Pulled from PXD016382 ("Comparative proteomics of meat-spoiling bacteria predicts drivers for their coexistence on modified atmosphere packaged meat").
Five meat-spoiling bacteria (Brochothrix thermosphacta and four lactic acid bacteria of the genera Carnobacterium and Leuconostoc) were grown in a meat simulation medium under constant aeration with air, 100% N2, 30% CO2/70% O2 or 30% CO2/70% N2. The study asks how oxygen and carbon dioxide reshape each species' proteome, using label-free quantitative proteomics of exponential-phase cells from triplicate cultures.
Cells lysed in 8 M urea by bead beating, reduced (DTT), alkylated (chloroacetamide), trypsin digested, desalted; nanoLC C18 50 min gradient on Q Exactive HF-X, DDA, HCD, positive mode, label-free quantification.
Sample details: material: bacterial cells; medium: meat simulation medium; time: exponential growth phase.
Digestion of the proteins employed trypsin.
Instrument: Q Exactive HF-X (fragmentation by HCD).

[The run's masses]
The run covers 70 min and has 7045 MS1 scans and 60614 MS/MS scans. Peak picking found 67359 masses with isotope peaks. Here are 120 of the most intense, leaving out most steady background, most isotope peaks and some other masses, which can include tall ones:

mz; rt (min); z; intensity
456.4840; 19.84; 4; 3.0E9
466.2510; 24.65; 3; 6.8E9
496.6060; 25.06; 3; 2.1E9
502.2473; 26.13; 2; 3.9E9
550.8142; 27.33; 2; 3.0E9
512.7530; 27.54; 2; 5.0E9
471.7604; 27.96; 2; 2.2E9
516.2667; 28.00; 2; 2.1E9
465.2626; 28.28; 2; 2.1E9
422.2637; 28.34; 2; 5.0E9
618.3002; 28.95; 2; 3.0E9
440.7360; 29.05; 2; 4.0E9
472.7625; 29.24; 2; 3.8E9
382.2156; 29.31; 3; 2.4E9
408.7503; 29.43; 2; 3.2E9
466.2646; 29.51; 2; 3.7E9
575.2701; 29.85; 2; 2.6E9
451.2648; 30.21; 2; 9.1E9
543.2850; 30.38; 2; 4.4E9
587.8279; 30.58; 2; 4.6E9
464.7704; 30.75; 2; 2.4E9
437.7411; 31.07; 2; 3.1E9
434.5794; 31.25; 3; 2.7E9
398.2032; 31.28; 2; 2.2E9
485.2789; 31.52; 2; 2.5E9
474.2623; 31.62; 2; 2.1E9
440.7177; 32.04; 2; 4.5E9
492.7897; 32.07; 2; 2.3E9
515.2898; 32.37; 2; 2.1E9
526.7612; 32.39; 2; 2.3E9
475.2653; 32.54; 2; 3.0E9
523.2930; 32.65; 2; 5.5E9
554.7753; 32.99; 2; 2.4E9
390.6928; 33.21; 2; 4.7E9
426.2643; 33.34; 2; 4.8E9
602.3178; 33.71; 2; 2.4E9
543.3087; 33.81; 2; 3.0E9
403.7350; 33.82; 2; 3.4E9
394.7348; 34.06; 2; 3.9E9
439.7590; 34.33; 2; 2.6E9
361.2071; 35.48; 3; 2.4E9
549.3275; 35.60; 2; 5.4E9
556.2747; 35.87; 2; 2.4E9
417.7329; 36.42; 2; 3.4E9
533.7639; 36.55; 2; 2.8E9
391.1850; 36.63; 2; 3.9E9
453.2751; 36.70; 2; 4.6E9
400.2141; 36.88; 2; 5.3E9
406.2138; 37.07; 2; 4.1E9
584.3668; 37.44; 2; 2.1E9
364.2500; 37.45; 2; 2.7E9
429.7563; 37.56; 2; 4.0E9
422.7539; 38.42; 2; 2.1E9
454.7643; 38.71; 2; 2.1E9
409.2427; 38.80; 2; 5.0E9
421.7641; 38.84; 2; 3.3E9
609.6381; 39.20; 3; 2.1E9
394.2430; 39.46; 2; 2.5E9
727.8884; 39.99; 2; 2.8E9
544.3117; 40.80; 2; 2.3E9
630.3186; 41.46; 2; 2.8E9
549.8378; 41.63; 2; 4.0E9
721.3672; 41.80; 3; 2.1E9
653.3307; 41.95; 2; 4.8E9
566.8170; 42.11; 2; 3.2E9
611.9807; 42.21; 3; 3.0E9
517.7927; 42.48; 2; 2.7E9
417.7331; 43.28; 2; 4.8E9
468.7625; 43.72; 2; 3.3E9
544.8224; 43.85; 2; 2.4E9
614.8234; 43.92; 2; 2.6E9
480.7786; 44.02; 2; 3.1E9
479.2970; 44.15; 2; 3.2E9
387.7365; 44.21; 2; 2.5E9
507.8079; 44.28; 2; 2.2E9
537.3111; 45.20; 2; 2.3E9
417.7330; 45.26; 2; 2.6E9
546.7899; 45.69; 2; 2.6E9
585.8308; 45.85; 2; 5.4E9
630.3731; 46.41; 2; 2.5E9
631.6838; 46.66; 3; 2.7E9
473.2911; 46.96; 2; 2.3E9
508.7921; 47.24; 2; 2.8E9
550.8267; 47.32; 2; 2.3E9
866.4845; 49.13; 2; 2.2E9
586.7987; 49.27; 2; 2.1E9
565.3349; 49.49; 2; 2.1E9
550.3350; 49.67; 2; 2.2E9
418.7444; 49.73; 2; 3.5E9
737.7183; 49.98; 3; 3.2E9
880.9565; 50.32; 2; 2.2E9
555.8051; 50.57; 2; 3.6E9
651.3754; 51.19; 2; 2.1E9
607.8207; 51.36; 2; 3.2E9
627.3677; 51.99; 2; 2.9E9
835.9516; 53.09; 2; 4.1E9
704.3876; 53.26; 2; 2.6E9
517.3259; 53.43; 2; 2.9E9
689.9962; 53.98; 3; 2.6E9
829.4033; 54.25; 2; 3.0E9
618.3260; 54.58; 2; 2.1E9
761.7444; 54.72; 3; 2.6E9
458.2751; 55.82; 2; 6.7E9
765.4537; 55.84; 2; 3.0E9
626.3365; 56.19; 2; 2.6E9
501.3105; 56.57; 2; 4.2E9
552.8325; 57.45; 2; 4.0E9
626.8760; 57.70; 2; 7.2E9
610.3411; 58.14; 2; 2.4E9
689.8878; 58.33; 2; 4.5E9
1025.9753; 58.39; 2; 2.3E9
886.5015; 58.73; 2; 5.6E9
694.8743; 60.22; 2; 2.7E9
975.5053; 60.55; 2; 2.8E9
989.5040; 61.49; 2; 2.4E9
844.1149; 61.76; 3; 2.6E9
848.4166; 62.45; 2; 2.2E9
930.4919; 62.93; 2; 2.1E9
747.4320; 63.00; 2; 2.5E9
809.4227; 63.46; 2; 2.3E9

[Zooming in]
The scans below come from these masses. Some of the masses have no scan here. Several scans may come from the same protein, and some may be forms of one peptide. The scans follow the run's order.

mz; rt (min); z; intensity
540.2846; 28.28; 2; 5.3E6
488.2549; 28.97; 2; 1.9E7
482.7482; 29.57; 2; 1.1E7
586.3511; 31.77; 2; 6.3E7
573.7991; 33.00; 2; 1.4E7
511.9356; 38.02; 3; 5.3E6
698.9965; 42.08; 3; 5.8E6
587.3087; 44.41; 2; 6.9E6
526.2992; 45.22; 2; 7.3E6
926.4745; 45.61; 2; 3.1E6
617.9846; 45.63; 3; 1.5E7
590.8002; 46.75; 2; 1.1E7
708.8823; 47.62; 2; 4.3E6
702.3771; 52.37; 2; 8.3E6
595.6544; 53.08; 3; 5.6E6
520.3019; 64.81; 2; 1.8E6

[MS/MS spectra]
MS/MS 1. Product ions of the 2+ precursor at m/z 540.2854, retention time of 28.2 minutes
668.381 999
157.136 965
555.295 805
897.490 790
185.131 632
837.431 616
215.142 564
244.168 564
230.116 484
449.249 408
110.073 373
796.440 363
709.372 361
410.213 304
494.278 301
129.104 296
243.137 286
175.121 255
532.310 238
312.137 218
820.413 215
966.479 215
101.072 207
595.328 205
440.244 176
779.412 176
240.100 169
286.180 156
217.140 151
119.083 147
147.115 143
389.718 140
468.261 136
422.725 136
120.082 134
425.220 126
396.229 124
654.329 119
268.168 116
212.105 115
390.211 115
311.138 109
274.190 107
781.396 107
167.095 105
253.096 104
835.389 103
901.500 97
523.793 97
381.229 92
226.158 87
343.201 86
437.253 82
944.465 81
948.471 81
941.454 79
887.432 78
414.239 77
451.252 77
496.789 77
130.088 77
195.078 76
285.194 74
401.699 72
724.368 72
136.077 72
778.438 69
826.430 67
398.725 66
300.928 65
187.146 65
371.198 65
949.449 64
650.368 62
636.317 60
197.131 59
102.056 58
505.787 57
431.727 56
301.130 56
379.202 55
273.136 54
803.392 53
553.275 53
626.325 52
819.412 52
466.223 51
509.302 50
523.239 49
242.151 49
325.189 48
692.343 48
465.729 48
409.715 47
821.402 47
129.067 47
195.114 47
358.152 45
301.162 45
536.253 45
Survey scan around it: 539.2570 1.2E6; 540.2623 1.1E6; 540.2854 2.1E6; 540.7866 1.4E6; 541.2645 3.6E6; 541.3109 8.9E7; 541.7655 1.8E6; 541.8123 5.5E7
Peaks accounted for: 175.121 y1 +R, 274.190 y2 +V, 437.253 y3 +Y, 494.278 y4 +G, 595.328 y5 +T, 709.372 y6 +N, 837.431 y7 +Q, 966.479 y8 +E, 243.137 b2 +IE, 371.198 b3 +Q, 692.343 y6-NH3, 819.412 y7-H2O, 820.413 y7-NH3, 410.213 y7-H2O^2, 948.471 y8-H2O, 949.449 y8-NH3, 887.432 b8-H2O, 215.142 a2, 343.201 a3, 101.072 imm. Q, 102.056 imm. E, 136.077 imm. Y
Sequences that fit:
#1 IEQNTGYVR (0.99)

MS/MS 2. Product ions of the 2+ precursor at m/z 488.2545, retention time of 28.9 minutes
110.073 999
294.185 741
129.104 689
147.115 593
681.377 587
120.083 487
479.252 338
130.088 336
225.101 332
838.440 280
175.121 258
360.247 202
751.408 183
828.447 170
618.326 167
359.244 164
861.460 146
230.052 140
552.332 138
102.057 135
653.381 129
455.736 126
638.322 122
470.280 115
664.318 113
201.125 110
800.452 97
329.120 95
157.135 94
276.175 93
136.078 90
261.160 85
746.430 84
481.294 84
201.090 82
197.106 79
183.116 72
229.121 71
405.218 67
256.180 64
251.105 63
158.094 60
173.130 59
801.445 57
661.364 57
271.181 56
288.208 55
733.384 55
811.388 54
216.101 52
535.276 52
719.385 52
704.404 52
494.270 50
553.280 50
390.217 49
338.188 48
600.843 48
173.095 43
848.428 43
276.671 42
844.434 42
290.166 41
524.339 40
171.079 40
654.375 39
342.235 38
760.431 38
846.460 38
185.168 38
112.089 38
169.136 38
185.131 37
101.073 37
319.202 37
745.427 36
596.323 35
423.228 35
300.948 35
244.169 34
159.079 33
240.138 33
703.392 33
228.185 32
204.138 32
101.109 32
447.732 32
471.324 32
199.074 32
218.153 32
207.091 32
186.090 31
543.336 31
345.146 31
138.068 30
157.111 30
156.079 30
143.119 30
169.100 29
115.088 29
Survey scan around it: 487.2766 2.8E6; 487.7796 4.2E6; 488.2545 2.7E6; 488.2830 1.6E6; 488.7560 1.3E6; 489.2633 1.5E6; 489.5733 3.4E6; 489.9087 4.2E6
Peaks accounted for: 147.115 y1 +K, 294.185 y2 +F, 423.228 y3 +E, 494.270 y4 +A, 638.322 y6 +GS, 751.408 y7 +I, 838.440 y8 +S, 225.101 b2 +HS, 338.188 b3 +I, 553.280 b6 +GSA, 129.104 y1-H2O, 130.088 y1-NH3, 276.175 y2-H2O, 405.218 y3-H2O, 207.091 b2-H2O, 664.318 b7-H2O, 811.388 b8-H2O, 197.106 a2, 479.252 parent-H2O^2, 159.079 internal SA, 173.095 internal AE-CO, 173.130 internal SI-CO, 183.116 internal SI-H2O, 201.090 internal AE, 201.125 internal SI, 216.101 internal GSA, 345.146 internal GSAE, 101.109 imm. K, 102.057 imm. E, 110.073 imm. H, 120.083 imm. F
Sequences that fit:
#1 HSIGSAEFK (0.99)

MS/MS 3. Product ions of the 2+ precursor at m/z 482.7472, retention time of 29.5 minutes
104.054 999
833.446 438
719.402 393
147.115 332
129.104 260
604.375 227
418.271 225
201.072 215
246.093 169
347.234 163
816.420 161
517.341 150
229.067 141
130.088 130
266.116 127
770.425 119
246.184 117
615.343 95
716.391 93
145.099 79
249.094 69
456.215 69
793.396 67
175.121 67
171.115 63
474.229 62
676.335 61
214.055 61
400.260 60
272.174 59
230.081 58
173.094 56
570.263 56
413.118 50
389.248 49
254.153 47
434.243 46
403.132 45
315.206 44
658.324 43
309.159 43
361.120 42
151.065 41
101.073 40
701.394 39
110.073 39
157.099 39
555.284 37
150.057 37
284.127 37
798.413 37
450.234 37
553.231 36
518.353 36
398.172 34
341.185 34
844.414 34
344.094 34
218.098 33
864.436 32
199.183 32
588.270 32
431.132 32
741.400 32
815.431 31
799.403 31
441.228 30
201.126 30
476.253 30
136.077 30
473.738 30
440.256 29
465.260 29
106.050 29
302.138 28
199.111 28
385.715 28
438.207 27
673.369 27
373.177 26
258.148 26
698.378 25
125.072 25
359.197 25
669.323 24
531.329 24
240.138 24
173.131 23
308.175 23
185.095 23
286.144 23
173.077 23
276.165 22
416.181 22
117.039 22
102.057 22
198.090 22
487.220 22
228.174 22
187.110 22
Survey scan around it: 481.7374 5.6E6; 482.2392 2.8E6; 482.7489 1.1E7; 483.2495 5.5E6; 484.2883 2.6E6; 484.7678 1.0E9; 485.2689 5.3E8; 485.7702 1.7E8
Peaks accounted for: 147.115 y1 +K, 246.184 y2 +V, 347.234 y3 +T, 418.271 y4 +A, 517.341 y5 +V, 604.375 y6 +S, 719.402 y7 +D, 833.446 y8 +N, 246.093 b2 +MN, 361.120 b3 +D, 129.104 y1-H2O, 130.088 y1-NH3, 228.174 y2-H2O, 400.260 y4-H2O, 201.126 y4-NH3^2, 701.394 y7-H2O, 815.431 y8-H2O, 816.420 y8-NH3, 229.067 b2-NH3, 344.094 b3-NH3, 431.132 b4-NH3, 218.098 a2, 473.738 parent-H2O^2, 145.099 internal AT-CO, 171.115 internal VA, 173.094 internal AT, 187.110 internal SV, 230.081 internal ND, 240.138 internal SVA-H2O, 258.148 internal SVA, 284.127 internal DSV-H2O, 302.138 internal DSV, 359.197 internal SVAT, 373.177 internal DSVA, 416.181 internal NDSV, 104.054 imm. M
Sequences that fit:
#1 MNDSVATVK (0.99)

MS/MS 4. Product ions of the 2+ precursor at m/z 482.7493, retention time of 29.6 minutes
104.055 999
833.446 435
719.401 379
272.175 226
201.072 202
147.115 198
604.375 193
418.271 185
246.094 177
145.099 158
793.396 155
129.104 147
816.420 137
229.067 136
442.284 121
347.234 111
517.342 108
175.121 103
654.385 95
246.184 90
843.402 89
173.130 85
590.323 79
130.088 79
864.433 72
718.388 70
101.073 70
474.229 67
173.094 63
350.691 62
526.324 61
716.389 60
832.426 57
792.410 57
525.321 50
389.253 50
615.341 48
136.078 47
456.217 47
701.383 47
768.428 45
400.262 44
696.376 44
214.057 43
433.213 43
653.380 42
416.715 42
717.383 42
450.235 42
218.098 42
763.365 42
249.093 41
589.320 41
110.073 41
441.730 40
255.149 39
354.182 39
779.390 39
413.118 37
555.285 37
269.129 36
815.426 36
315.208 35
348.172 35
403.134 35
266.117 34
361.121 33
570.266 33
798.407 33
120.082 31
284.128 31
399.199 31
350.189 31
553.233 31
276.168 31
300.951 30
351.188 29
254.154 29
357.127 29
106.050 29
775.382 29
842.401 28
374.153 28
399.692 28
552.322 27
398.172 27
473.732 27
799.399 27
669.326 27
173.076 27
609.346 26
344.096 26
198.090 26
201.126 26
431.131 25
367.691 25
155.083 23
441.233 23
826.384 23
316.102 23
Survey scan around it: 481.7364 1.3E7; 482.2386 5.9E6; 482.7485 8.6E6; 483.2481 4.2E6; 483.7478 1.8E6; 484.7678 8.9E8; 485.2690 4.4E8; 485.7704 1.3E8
The same precursor as scan 3 and at about the same time. The peaks in common include scan 3's y1, y2, y3, y4, y5, y6, y7 and y8.
Peaks accounted for: 147.115 y1 +K, 246.184 y2 +V, 347.234 y3 +T, 418.271 y4 +A, 517.342 y5 +V, 604.375 y6 +S, 719.401 y7 +D, 833.446 y8 +N, 246.094 b2 +MN, 361.121 b3 +D, 129.104 y1-H2O, 130.088 y1-NH3, 400.262 y4-H2O, 201.126 y4-NH3^2, 816.420 y8-NH3, 229.067 b2-NH3, 344.096 b3-NH3, 431.131 b4-NH3, 218.098 a2, 145.099 internal AT-CO, 155.083 internal AT-H2O, 173.094 internal AT, 104.055 imm. M
Sequences that fit:
#1 MNDSVATVK (0.99)

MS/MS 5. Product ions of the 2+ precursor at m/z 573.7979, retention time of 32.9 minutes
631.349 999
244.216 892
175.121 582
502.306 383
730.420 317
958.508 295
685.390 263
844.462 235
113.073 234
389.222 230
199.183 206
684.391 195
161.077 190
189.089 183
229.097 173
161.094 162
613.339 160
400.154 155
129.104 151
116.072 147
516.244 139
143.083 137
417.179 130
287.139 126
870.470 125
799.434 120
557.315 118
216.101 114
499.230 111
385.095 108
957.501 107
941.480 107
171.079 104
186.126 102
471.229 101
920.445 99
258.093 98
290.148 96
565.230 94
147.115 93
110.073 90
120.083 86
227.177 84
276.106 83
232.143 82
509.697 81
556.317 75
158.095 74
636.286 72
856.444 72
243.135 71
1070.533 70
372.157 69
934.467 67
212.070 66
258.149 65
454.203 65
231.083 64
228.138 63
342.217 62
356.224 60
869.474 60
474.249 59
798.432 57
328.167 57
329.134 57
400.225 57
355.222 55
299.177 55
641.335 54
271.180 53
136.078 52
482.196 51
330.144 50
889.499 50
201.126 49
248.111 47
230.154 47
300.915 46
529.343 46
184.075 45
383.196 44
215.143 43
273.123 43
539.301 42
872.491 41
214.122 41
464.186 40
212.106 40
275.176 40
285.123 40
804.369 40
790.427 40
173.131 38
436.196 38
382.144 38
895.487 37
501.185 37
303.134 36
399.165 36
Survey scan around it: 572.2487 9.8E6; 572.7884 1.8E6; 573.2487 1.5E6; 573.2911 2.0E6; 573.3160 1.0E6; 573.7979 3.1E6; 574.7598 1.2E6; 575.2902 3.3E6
Peaks accounted for: 175.121 y1 +R, 290.148 y2 +D, 389.222 y3 +V, 502.306 y4 +I, 631.349 y5 +E, 730.420 y6 +V, 844.462 y7 +N, 958.508 y8 +N, 189.089 b2 +ST, 303.134 b3 +N, 417.179 b4 +N, 516.244 b5 +V, 158.095 y1-NH3, 273.123 y2-NH3, 613.339 y5-H2O, 941.480 y8-NH3, 171.079 b2-H2O, 285.123 b3-H2O, 399.165 b4-H2O, 400.154 b4-NH3, 161.094 a2, 328.167 internal NNV, 330.144 internal TNN
Sequences that fit:
#1 STNNVEIVDR (0.99)

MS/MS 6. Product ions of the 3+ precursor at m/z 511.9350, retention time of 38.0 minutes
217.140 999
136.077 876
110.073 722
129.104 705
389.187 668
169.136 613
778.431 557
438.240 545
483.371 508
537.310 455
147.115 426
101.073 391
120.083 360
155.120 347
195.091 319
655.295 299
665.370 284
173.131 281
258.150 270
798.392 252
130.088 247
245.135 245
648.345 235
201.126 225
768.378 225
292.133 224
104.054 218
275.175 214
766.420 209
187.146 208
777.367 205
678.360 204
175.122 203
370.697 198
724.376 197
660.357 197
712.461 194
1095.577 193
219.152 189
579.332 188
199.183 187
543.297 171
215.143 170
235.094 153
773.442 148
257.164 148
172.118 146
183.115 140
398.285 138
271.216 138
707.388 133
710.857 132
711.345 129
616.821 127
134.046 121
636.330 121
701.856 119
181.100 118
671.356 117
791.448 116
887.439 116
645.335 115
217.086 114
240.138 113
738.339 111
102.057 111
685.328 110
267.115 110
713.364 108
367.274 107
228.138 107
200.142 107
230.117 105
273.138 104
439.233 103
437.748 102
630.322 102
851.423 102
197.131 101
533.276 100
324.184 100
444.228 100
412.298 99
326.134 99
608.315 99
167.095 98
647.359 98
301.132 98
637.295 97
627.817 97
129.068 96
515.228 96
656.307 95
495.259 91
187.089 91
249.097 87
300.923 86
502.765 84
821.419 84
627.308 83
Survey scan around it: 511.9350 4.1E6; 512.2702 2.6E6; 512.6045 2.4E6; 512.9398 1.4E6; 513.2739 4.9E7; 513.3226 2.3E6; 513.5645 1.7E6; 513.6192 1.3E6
Peaks accounted for: 147.115 y1 +K, 275.175 y2 +Q, 438.240 y3 +Y, 537.310 y4 +V, 665.370 y5 +Q, 766.420 y6 +T, 1095.577 y9 +SEL, 616.821 y10^2 +H, 645.335 y11^2 +G, 710.857 y12^2 +M, 245.135 b2 +LM, 655.295 b6, 768.378 b7 +L, 630.322 b11^2, 129.104 y1-H2O, 130.088 y1-NH3, 257.164 y2-H2O, 258.150 y2-NH3, 648.345 y5-NH3, 608.315 y10-NH3^2, 636.330 y11-H2O^2, 701.856 y12-H2O^2, 851.423 b8-H2O, 217.140 a2, 326.134 internal MGH, 101.073 imm. Q, 102.057 imm. E, 104.054 imm. M, 110.073 imm. H, 136.077 imm. Y
Sequences that fit:
#1 LMGHSELTQVYQK (0.99)

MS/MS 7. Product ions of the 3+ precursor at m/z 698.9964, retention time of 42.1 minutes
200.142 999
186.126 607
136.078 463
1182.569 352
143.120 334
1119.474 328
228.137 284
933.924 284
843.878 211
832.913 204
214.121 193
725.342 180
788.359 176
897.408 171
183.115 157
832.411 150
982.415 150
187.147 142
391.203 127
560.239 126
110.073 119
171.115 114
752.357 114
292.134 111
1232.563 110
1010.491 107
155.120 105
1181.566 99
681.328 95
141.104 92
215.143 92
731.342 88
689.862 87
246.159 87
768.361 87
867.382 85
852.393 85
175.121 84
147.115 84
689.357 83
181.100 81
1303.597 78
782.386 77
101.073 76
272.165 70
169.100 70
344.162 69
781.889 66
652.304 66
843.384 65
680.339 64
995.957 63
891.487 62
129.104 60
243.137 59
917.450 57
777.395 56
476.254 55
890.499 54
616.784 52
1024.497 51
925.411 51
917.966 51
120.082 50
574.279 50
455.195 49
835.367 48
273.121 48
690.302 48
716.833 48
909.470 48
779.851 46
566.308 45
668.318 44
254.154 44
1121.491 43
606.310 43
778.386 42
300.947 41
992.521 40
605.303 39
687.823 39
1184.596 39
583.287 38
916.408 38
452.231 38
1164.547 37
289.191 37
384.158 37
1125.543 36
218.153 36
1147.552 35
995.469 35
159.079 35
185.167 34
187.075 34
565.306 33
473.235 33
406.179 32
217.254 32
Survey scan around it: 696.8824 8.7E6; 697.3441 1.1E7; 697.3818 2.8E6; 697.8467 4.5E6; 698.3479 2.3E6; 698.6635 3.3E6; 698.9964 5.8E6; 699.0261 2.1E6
Peaks accounted for: 175.121 y1 +R, 452.231 y3 +NY, 752.357 y5 +NW, 867.382 y6 +D, 982.415 y7 +D, 1119.474 y8 +H, 560.239 y8^2, 1232.563 y9 +I, 616.784 y9^2, 1303.597 y10 +A, 652.304 y10^2, 687.823 y11^2 +A, 731.342 y12^2 +S, 788.359 y13^2 +N, 852.393 y14^2 +Q, 933.924 y15^2 +Y, 228.137 b2 +NL, 391.203 b3 +Y, 779.851 y13-NH3^2, 843.384 y14-H2O^2, 843.878 y14-NH3^2, 925.411 y15-NH3^2, 200.142 a2, 159.079 internal SA, 273.121 internal NSA, 292.134 internal YQ, 344.162 internal NSAA, 406.179 internal YQN, 101.073 imm. Q, 110.073 imm. H, 136.078 imm. Y
Sequences that fit:
#1 NLYQNSAAIHDDNWNYR selected as M+1 (0.99)

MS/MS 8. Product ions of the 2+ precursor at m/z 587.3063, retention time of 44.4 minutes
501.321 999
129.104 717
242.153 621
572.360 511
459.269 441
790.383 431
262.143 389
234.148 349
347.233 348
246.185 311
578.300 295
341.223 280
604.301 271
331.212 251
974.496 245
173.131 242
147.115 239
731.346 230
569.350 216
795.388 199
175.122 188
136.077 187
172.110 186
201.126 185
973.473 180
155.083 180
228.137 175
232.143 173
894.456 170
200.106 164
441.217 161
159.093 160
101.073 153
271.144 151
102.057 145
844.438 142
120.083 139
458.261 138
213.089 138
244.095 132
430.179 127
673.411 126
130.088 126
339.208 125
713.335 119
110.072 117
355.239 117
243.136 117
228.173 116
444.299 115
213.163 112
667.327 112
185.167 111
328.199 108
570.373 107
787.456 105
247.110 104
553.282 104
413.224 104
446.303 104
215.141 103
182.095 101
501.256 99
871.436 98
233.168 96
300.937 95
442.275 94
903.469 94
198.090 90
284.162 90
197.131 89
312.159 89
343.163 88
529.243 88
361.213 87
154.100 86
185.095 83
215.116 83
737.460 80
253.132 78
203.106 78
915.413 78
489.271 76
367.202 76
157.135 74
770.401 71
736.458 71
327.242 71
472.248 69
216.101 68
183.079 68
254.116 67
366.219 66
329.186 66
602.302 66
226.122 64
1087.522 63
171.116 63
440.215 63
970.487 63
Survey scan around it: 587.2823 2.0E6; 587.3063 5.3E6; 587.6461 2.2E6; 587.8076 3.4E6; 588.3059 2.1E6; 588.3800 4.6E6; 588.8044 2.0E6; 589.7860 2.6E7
Peaks accounted for: 262.143 y2 +KD, 361.213 y3 +V, 489.271 y4 +Q, 604.301 y5 +D, 790.383 y6 +W, 903.469 y7 +L, 200.106 b2 +QA, 271.144 b3 +A, 472.248 y4-NH3, 182.095 b2-H2O, 183.079 b2-NH3, 253.132 b3-H2O, 254.116 b3-NH3, 366.219 b4-H2O, 367.202 b4-NH3, 553.282 b5-NH3, 667.327 b6-H2O, 795.388 b7-H2O, 894.456 b8-H2O, 101.073 a1, 172.110 a2, 578.300 parent-H2O^2, 343.163 internal DQV, 430.179 internal WDQ, 159.093 imm. W
Sequences that fit:
#1 QAALWDQVKD (0.99)

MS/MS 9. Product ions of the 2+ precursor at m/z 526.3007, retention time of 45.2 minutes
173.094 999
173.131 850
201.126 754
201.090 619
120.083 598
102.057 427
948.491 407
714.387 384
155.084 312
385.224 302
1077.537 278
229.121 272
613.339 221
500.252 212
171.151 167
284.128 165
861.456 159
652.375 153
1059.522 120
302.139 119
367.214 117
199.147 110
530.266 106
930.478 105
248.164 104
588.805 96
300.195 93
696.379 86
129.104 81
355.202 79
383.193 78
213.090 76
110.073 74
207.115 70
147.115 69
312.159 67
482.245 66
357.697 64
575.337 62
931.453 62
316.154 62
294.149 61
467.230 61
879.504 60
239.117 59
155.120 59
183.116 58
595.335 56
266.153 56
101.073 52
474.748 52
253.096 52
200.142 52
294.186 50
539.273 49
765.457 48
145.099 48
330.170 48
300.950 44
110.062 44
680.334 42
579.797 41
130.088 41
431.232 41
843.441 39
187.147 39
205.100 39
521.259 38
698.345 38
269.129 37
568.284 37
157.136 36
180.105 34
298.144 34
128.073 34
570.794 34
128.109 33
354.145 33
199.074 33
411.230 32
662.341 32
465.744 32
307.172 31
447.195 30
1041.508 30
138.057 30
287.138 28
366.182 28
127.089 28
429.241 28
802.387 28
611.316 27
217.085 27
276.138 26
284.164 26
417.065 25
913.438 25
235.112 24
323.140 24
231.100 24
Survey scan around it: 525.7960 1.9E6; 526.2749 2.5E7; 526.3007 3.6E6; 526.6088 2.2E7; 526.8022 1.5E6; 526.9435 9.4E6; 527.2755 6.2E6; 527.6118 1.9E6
Peaks accounted for: 147.115 y1 +K, 294.186 y2 +F, 652.375 y6, 765.457 y7 +I, 879.504 y8 +N, 173.094 b2 +AT, 287.138 b3 +N, 129.104 y1-H2O, 130.088 y1-NH3, 155.084 b2-H2O, 269.129 b3-H2O, 383.193 b4-NH3, 145.099 a2, 120.083 imm. F
Sequences that fit:
#1 ATNIGSTIFK (0.99)
Likely co-fragmented peptide: AETVVESFTLDHTK (3+), giving 201.090 b2, 248.164 y2, 302.139 b3, 385.224 y3, 500.252 y4, 613.339 y5, 714.387 y6, 861.456 y7, 948.491 y8, 1077.537 y9

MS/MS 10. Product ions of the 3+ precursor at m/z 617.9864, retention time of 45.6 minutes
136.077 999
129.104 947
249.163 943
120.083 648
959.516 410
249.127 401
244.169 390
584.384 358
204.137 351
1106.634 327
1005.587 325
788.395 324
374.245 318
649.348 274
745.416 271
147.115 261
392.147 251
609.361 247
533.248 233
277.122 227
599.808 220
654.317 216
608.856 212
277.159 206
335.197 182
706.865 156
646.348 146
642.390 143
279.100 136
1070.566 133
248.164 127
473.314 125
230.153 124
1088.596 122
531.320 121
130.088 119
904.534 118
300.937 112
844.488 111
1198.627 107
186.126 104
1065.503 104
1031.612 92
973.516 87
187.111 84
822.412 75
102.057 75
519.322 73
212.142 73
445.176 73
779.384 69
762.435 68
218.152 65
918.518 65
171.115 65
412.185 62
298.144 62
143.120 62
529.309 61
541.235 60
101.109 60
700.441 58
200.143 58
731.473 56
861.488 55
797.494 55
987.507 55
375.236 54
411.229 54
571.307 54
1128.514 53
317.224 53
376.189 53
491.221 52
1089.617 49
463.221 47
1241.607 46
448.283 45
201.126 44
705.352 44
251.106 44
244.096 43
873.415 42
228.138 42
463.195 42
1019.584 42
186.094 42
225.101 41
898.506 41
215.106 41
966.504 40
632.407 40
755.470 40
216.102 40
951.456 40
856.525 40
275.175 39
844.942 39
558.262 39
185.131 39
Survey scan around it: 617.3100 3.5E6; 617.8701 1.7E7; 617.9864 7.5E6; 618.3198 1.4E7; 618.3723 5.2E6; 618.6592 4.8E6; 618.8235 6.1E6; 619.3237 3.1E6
Peaks accounted for: 147.115 y1 +K, 248.164 y2 +T, 335.197 y3 +S, 448.283 y4 +I, 519.322 y5 +A, 632.407 y6 +I, 898.506 y8 +HE, 1070.566 y10 +GD, 571.307 y11^2 +A, 1198.627 y12 +G, 599.808 y12^2, 649.348 y13^2 +V, 706.865 y14^2 +D, 788.395 y15^2 +Y, 844.942 y16^2 +I, 277.159 b2 +YI, 654.317 b5 +YDV, 129.104 y1-H2O, 130.088 y1-NH3, 230.153 y2-H2O, 779.384 y15-H2O^2, 249.163 a2, 228.138 internal VGA, 244.096 internal AGD, 101.109 imm. K, 102.057 imm. E, 136.077 imm. Y
Sequences that fit:
#1 YIYDVGAGDHEIAISTK (0.99)
Likely co-fragmented peptide: KTTGFNIVGLGK (2+), giving 204.137 y2, 317.224 y3, 374.245 y4, 473.314 y5, 700.441 y7, 904.534 y9, 918.518 b9, 1005.587 y10, 1106.634 y11

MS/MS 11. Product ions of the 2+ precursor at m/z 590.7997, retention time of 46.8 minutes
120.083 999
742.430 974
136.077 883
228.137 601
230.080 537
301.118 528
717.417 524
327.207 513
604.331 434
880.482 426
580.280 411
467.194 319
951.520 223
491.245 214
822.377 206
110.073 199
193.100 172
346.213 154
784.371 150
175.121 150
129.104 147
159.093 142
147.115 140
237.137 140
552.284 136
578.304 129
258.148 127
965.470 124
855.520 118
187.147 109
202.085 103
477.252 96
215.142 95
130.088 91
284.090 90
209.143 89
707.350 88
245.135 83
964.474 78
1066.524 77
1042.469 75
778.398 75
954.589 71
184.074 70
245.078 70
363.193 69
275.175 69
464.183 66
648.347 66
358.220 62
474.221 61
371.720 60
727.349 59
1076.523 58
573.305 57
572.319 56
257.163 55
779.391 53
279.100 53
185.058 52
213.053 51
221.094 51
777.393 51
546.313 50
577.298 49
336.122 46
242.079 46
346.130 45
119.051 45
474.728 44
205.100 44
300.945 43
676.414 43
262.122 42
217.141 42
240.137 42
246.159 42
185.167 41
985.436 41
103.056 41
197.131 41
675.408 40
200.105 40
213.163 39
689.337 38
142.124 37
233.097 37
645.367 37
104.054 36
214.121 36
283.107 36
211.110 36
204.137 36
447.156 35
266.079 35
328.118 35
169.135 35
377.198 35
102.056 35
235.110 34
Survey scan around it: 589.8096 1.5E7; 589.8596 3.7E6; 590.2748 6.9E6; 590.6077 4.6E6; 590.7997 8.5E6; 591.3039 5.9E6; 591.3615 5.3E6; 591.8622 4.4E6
Peaks accounted for: 175.121 y1 +R, 246.159 y2 +A, 377.198 y3 +M, 491.245 y4 +N, 604.331 y5 +I, 717.417 y6 +L, 880.482 y7 +Y, 951.520 y8 +A, 230.080 b2 +ND, 301.118 b3 +A, 464.183 b4 +Y, 474.221 y4-NH3, 213.053 b2-NH3, 283.107 b3-H2O, 284.090 b3-NH3, 447.156 b4-NH3, 202.085 a2, 104.054 imm. M, 136.077 imm. Y
Sequences that fit:
#1 NDAYLINMAR (0.99)
Likely co-fragmented peptide: HVDDIFGYDETMAQK (3+), giving 147.115 y1, 237.137 b2, 275.175 y2, 346.213 y3, 467.194 b4, 477.252 y4, 578.304 y5, 580.280 b5, 707.350 y6, 727.349 b6, 784.371 b7, 822.377 y7, 985.436 y8, 1042.469 y9

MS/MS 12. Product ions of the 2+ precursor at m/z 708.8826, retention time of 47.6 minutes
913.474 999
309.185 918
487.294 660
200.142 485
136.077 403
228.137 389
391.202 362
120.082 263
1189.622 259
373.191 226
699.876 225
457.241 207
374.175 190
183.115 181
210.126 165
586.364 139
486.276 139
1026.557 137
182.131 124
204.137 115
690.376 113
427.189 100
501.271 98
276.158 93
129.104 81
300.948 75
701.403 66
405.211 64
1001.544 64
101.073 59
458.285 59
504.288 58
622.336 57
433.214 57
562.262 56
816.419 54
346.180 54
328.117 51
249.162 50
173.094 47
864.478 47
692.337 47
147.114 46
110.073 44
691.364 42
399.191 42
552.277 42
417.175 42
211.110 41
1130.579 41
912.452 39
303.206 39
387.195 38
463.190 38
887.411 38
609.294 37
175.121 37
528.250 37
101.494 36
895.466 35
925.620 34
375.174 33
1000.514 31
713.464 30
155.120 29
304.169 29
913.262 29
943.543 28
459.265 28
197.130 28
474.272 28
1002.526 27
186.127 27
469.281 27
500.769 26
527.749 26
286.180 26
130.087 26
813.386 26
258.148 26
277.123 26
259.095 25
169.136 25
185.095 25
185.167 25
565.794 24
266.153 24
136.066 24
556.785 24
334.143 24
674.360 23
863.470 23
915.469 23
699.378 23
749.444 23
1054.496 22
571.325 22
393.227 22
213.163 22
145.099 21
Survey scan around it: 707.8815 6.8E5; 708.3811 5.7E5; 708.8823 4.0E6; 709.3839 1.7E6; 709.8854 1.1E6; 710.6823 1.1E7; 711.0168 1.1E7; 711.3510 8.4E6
Peaks accounted for: 147.114 y1 +K, 204.137 y2 +G, 303.206 y3 +V, 487.294 y5 +PS, 586.364 y6 +V, 816.419 y8 +DD, 913.474 y9 +P, 457.241 y9^2, 1026.557 y10 +L, 1189.622 y11 +Y, 228.137 b2 +QV, 391.202 b3 +Y, 504.288 b4 +L, 129.104 y1-H2O, 130.087 y1-NH3, 186.127 y2-H2O, 286.180 y3-NH3, 469.281 y5-H2O, 895.466 y9-H2O, 210.126 b2-H2O, 211.110 b2-NH3, 373.191 b3-H2O, 374.175 b3-NH3, 486.276 b4-H2O, 813.386 b7-H2O, 912.452 b8-H2O, 101.073 a1, 200.142 a2, 699.876 parent-H2O^2, 169.136 internal VP-CO, 185.095 internal PS, 197.130 internal VP, 328.117 internal PDD, 399.191 internal DVPS, 427.189 internal PDDV, 136.077 imm. Y
Sequences that fit:
#1 QVYLPDDVPSVGK (0.99)

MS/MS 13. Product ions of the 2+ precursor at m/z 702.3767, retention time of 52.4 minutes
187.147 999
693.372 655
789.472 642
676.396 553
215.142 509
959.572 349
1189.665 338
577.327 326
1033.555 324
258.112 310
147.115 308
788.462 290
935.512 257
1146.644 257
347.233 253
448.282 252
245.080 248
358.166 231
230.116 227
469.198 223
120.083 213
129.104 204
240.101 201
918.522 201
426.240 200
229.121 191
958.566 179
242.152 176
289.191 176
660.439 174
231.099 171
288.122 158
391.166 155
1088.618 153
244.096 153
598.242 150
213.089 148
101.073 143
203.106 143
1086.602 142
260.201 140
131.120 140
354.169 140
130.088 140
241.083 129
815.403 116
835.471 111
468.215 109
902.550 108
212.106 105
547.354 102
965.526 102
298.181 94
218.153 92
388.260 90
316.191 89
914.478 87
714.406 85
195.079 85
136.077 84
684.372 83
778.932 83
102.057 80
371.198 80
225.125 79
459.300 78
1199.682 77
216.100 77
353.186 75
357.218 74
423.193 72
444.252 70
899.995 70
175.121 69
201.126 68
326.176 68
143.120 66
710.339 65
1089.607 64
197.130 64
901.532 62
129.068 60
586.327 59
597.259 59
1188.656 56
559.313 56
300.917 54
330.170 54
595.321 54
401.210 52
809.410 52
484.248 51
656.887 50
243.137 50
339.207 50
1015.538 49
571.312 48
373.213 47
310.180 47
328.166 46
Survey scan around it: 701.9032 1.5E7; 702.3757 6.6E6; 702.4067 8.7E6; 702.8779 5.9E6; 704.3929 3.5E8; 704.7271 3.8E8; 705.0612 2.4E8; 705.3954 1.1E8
Peaks accounted for: 147.115 y1 +K, 260.201 y2 +L, 347.233 y3 +S, 448.282 y4 +T, 577.327 y5 +E, 676.396 y6 +V, 918.522 y8 +EI, 1033.555 y9 +D, 1146.644 y10 +L, 258.112 b2 +QE, 371.198 b3 +L, 129.104 y1-H2O, 130.088 y1-NH3, 559.313 y5-H2O, 1015.538 y9-H2O, 240.101 b2-H2O, 241.083 b2-NH3, 353.186 b3-H2O, 354.169 b3-NH3, 468.215 b4-H2O, 469.198 b4-NH3, 597.259 b5-H2O, 598.242 b5-NH3, 710.339 b6-H2O, 809.410 b7-H2O, 101.073 a1, 230.116 a2, 693.372 parent-H2O^2, 330.170 internal VET, 358.166 internal ELD, 102.057 imm. E
Sequences that fit:
#1 QELDEIVETSLK (0.99)
Likely co-fragmented peptide: TLTEGISELAVAAK (2+), giving 215.142 b2, 218.153 y2, 289.191 y3, 316.191 b3, 388.260 y4, 459.300 y5, 788.462 y8, 958.566 y10, 1188.656 y12

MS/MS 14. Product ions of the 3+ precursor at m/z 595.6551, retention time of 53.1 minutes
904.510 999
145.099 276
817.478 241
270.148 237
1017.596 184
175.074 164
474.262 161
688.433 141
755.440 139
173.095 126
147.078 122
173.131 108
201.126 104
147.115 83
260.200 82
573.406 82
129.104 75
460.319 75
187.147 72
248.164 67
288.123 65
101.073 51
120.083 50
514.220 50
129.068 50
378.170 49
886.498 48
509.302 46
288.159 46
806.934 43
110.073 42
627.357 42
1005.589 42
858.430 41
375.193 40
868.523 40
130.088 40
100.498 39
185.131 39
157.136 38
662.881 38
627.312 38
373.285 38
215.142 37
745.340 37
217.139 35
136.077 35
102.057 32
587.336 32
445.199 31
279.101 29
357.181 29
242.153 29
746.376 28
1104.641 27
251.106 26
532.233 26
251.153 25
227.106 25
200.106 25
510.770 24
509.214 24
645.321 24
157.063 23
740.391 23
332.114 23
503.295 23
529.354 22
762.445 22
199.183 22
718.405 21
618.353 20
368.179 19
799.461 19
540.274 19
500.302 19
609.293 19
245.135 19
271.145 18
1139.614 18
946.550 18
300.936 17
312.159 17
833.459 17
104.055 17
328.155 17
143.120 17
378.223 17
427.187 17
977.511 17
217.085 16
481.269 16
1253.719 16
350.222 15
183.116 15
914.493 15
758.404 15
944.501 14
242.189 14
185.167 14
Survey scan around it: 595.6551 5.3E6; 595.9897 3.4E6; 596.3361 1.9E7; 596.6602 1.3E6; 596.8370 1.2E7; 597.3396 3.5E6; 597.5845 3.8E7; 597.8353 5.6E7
Peaks accounted for: 147.115 y1 +K, 248.164 y2 +T, 474.262 y4 +PE, 755.440 y7 +PAI, 378.223 y7^2, 868.523 y8 +L, 1005.589 y9 +H, 503.295 y9^2, 618.353 y11^2 +MV, 806.934 y14^2 +DYV, 173.095 b2 +TA, 288.123 b3 +D, 129.104 y1-H2O, 130.088 y1-NH3, 145.099 a2, 328.155 internal PET, 350.222 internal VHL, 368.179 internal MVH, 378.170 internal DYV, 481.269 internal MVHL, 509.214 internal DYVM, 102.057 imm. E, 104.055 imm. M, 110.073 imm. H, 136.077 imm. Y
Sequences that fit:
#1 TADYVMVHLPAIPETK (0.99)

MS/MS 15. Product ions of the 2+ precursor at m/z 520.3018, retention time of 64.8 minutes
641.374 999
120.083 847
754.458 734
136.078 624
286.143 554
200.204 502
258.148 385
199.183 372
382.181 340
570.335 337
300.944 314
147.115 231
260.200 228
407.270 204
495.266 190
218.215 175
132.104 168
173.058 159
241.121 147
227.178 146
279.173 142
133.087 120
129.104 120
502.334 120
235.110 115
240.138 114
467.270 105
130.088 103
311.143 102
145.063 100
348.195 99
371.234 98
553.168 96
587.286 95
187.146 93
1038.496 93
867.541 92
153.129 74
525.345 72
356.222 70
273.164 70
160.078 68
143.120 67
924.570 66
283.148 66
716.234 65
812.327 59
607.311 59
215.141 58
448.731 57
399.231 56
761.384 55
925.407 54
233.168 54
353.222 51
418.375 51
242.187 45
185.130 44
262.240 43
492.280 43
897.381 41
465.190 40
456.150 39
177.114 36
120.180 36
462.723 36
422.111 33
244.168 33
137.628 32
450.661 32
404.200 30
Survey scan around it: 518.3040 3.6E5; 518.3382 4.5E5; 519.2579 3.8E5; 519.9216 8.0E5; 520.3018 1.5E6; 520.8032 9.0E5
Peaks accounted for: 147.115 y1 +K, 260.200 y2 +L, 407.270 y3 +F, 570.335 y4 +Y, 641.374 y5 +A, 754.458 y6 +I, 867.541 y7 +L, 924.570 y8 +G, 173.058 b2 +N(deam)G, 286.143 b3 +L, 399.231 b4 +I, 129.104 y1-H2O, 130.088 y1-NH3, 242.187 y2-H2O, 145.063 a2, 258.148 a3, 371.234 a4, 185.130 internal IA, 199.183 internal LI-CO, 227.178 internal LI, 235.110 internal AY, 283.148 internal YF-CO, 311.143 internal YF, 348.195 internal IAY, 382.181 internal AYF, 495.266 internal IAYF, 120.083 imm. F, 136.078 imm. Y
Sequences that fit:
#1 N(deam)GLIAYFLK (0.99)

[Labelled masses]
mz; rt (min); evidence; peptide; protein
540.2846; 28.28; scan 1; IEQNTGYVR; gtfA
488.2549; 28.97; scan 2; HSIGSAEFK; D-3-phosphoglycerate dehydrogenase (A0ABM9V023)
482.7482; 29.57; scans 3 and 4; MNDSVATVK; pstB
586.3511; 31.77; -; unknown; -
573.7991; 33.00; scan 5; STNNVEIVDR; D-3-phosphoglycerate dehydrogenase (A0ABM9V023)
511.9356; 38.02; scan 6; LMGHSELTQVYQK; gtfA
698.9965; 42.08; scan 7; NLYQNSAAIHDDNWNYR selected as M+1; D-3-phosphoglycerate dehydrogenase (A0ABM9V023)
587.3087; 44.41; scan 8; QAALWDQVKD; pstB
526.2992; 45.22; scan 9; ATNIGSTIFK; gtfA
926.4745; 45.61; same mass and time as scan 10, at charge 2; YIYDVGAGDHEIAISTK; pstB
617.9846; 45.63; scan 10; YIYDVGAGDHEIAISTK; pstB
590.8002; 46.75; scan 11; NDAYLINMAR; D-3-phosphoglycerate dehydrogenase (A0ABM9V023)
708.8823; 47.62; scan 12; QVYLPDDVPSVGK; D-3-phosphoglycerate dehydrogenase (A0ABM9V023)
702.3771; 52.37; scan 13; QELDEIVETSLK; pstB
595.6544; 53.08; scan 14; TADYVMVHLPAIPETK; D-3-phosphoglycerate dehydrogenase (A0ABM9V023)
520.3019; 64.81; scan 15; N(deam)GLIAYFLK; gtfA

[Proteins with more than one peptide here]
- Scans 1, 6, 9 and 15: 4 peptides of UDP-N-acetylglucosamine--peptide N-acetylglucosaminyltransferase GtfA subunit (gtfA, A0ABM9V643). These scans cover residues 95-103, 197-205, 220-229 and 380-392 of its 502 residues.
- Scans 2, 5, 7, 11, 12 and 14: 6 peptides of D-3-phosphoglycerate dehydrogenase (C122C_1985, A0ABM9V023). These scans cover residues 4-16, 115-131, 176-185, 191-215 and 219-228 of its 313 residues.
- Scans 3, 4, 8, 10 and 13: 4 peptides of Phosphate ABC transporter ATP-binding protein (pstB, A0A9Q3T064). These scans cover residues 22-38, 83-91 and 146-167 of its 279 residues.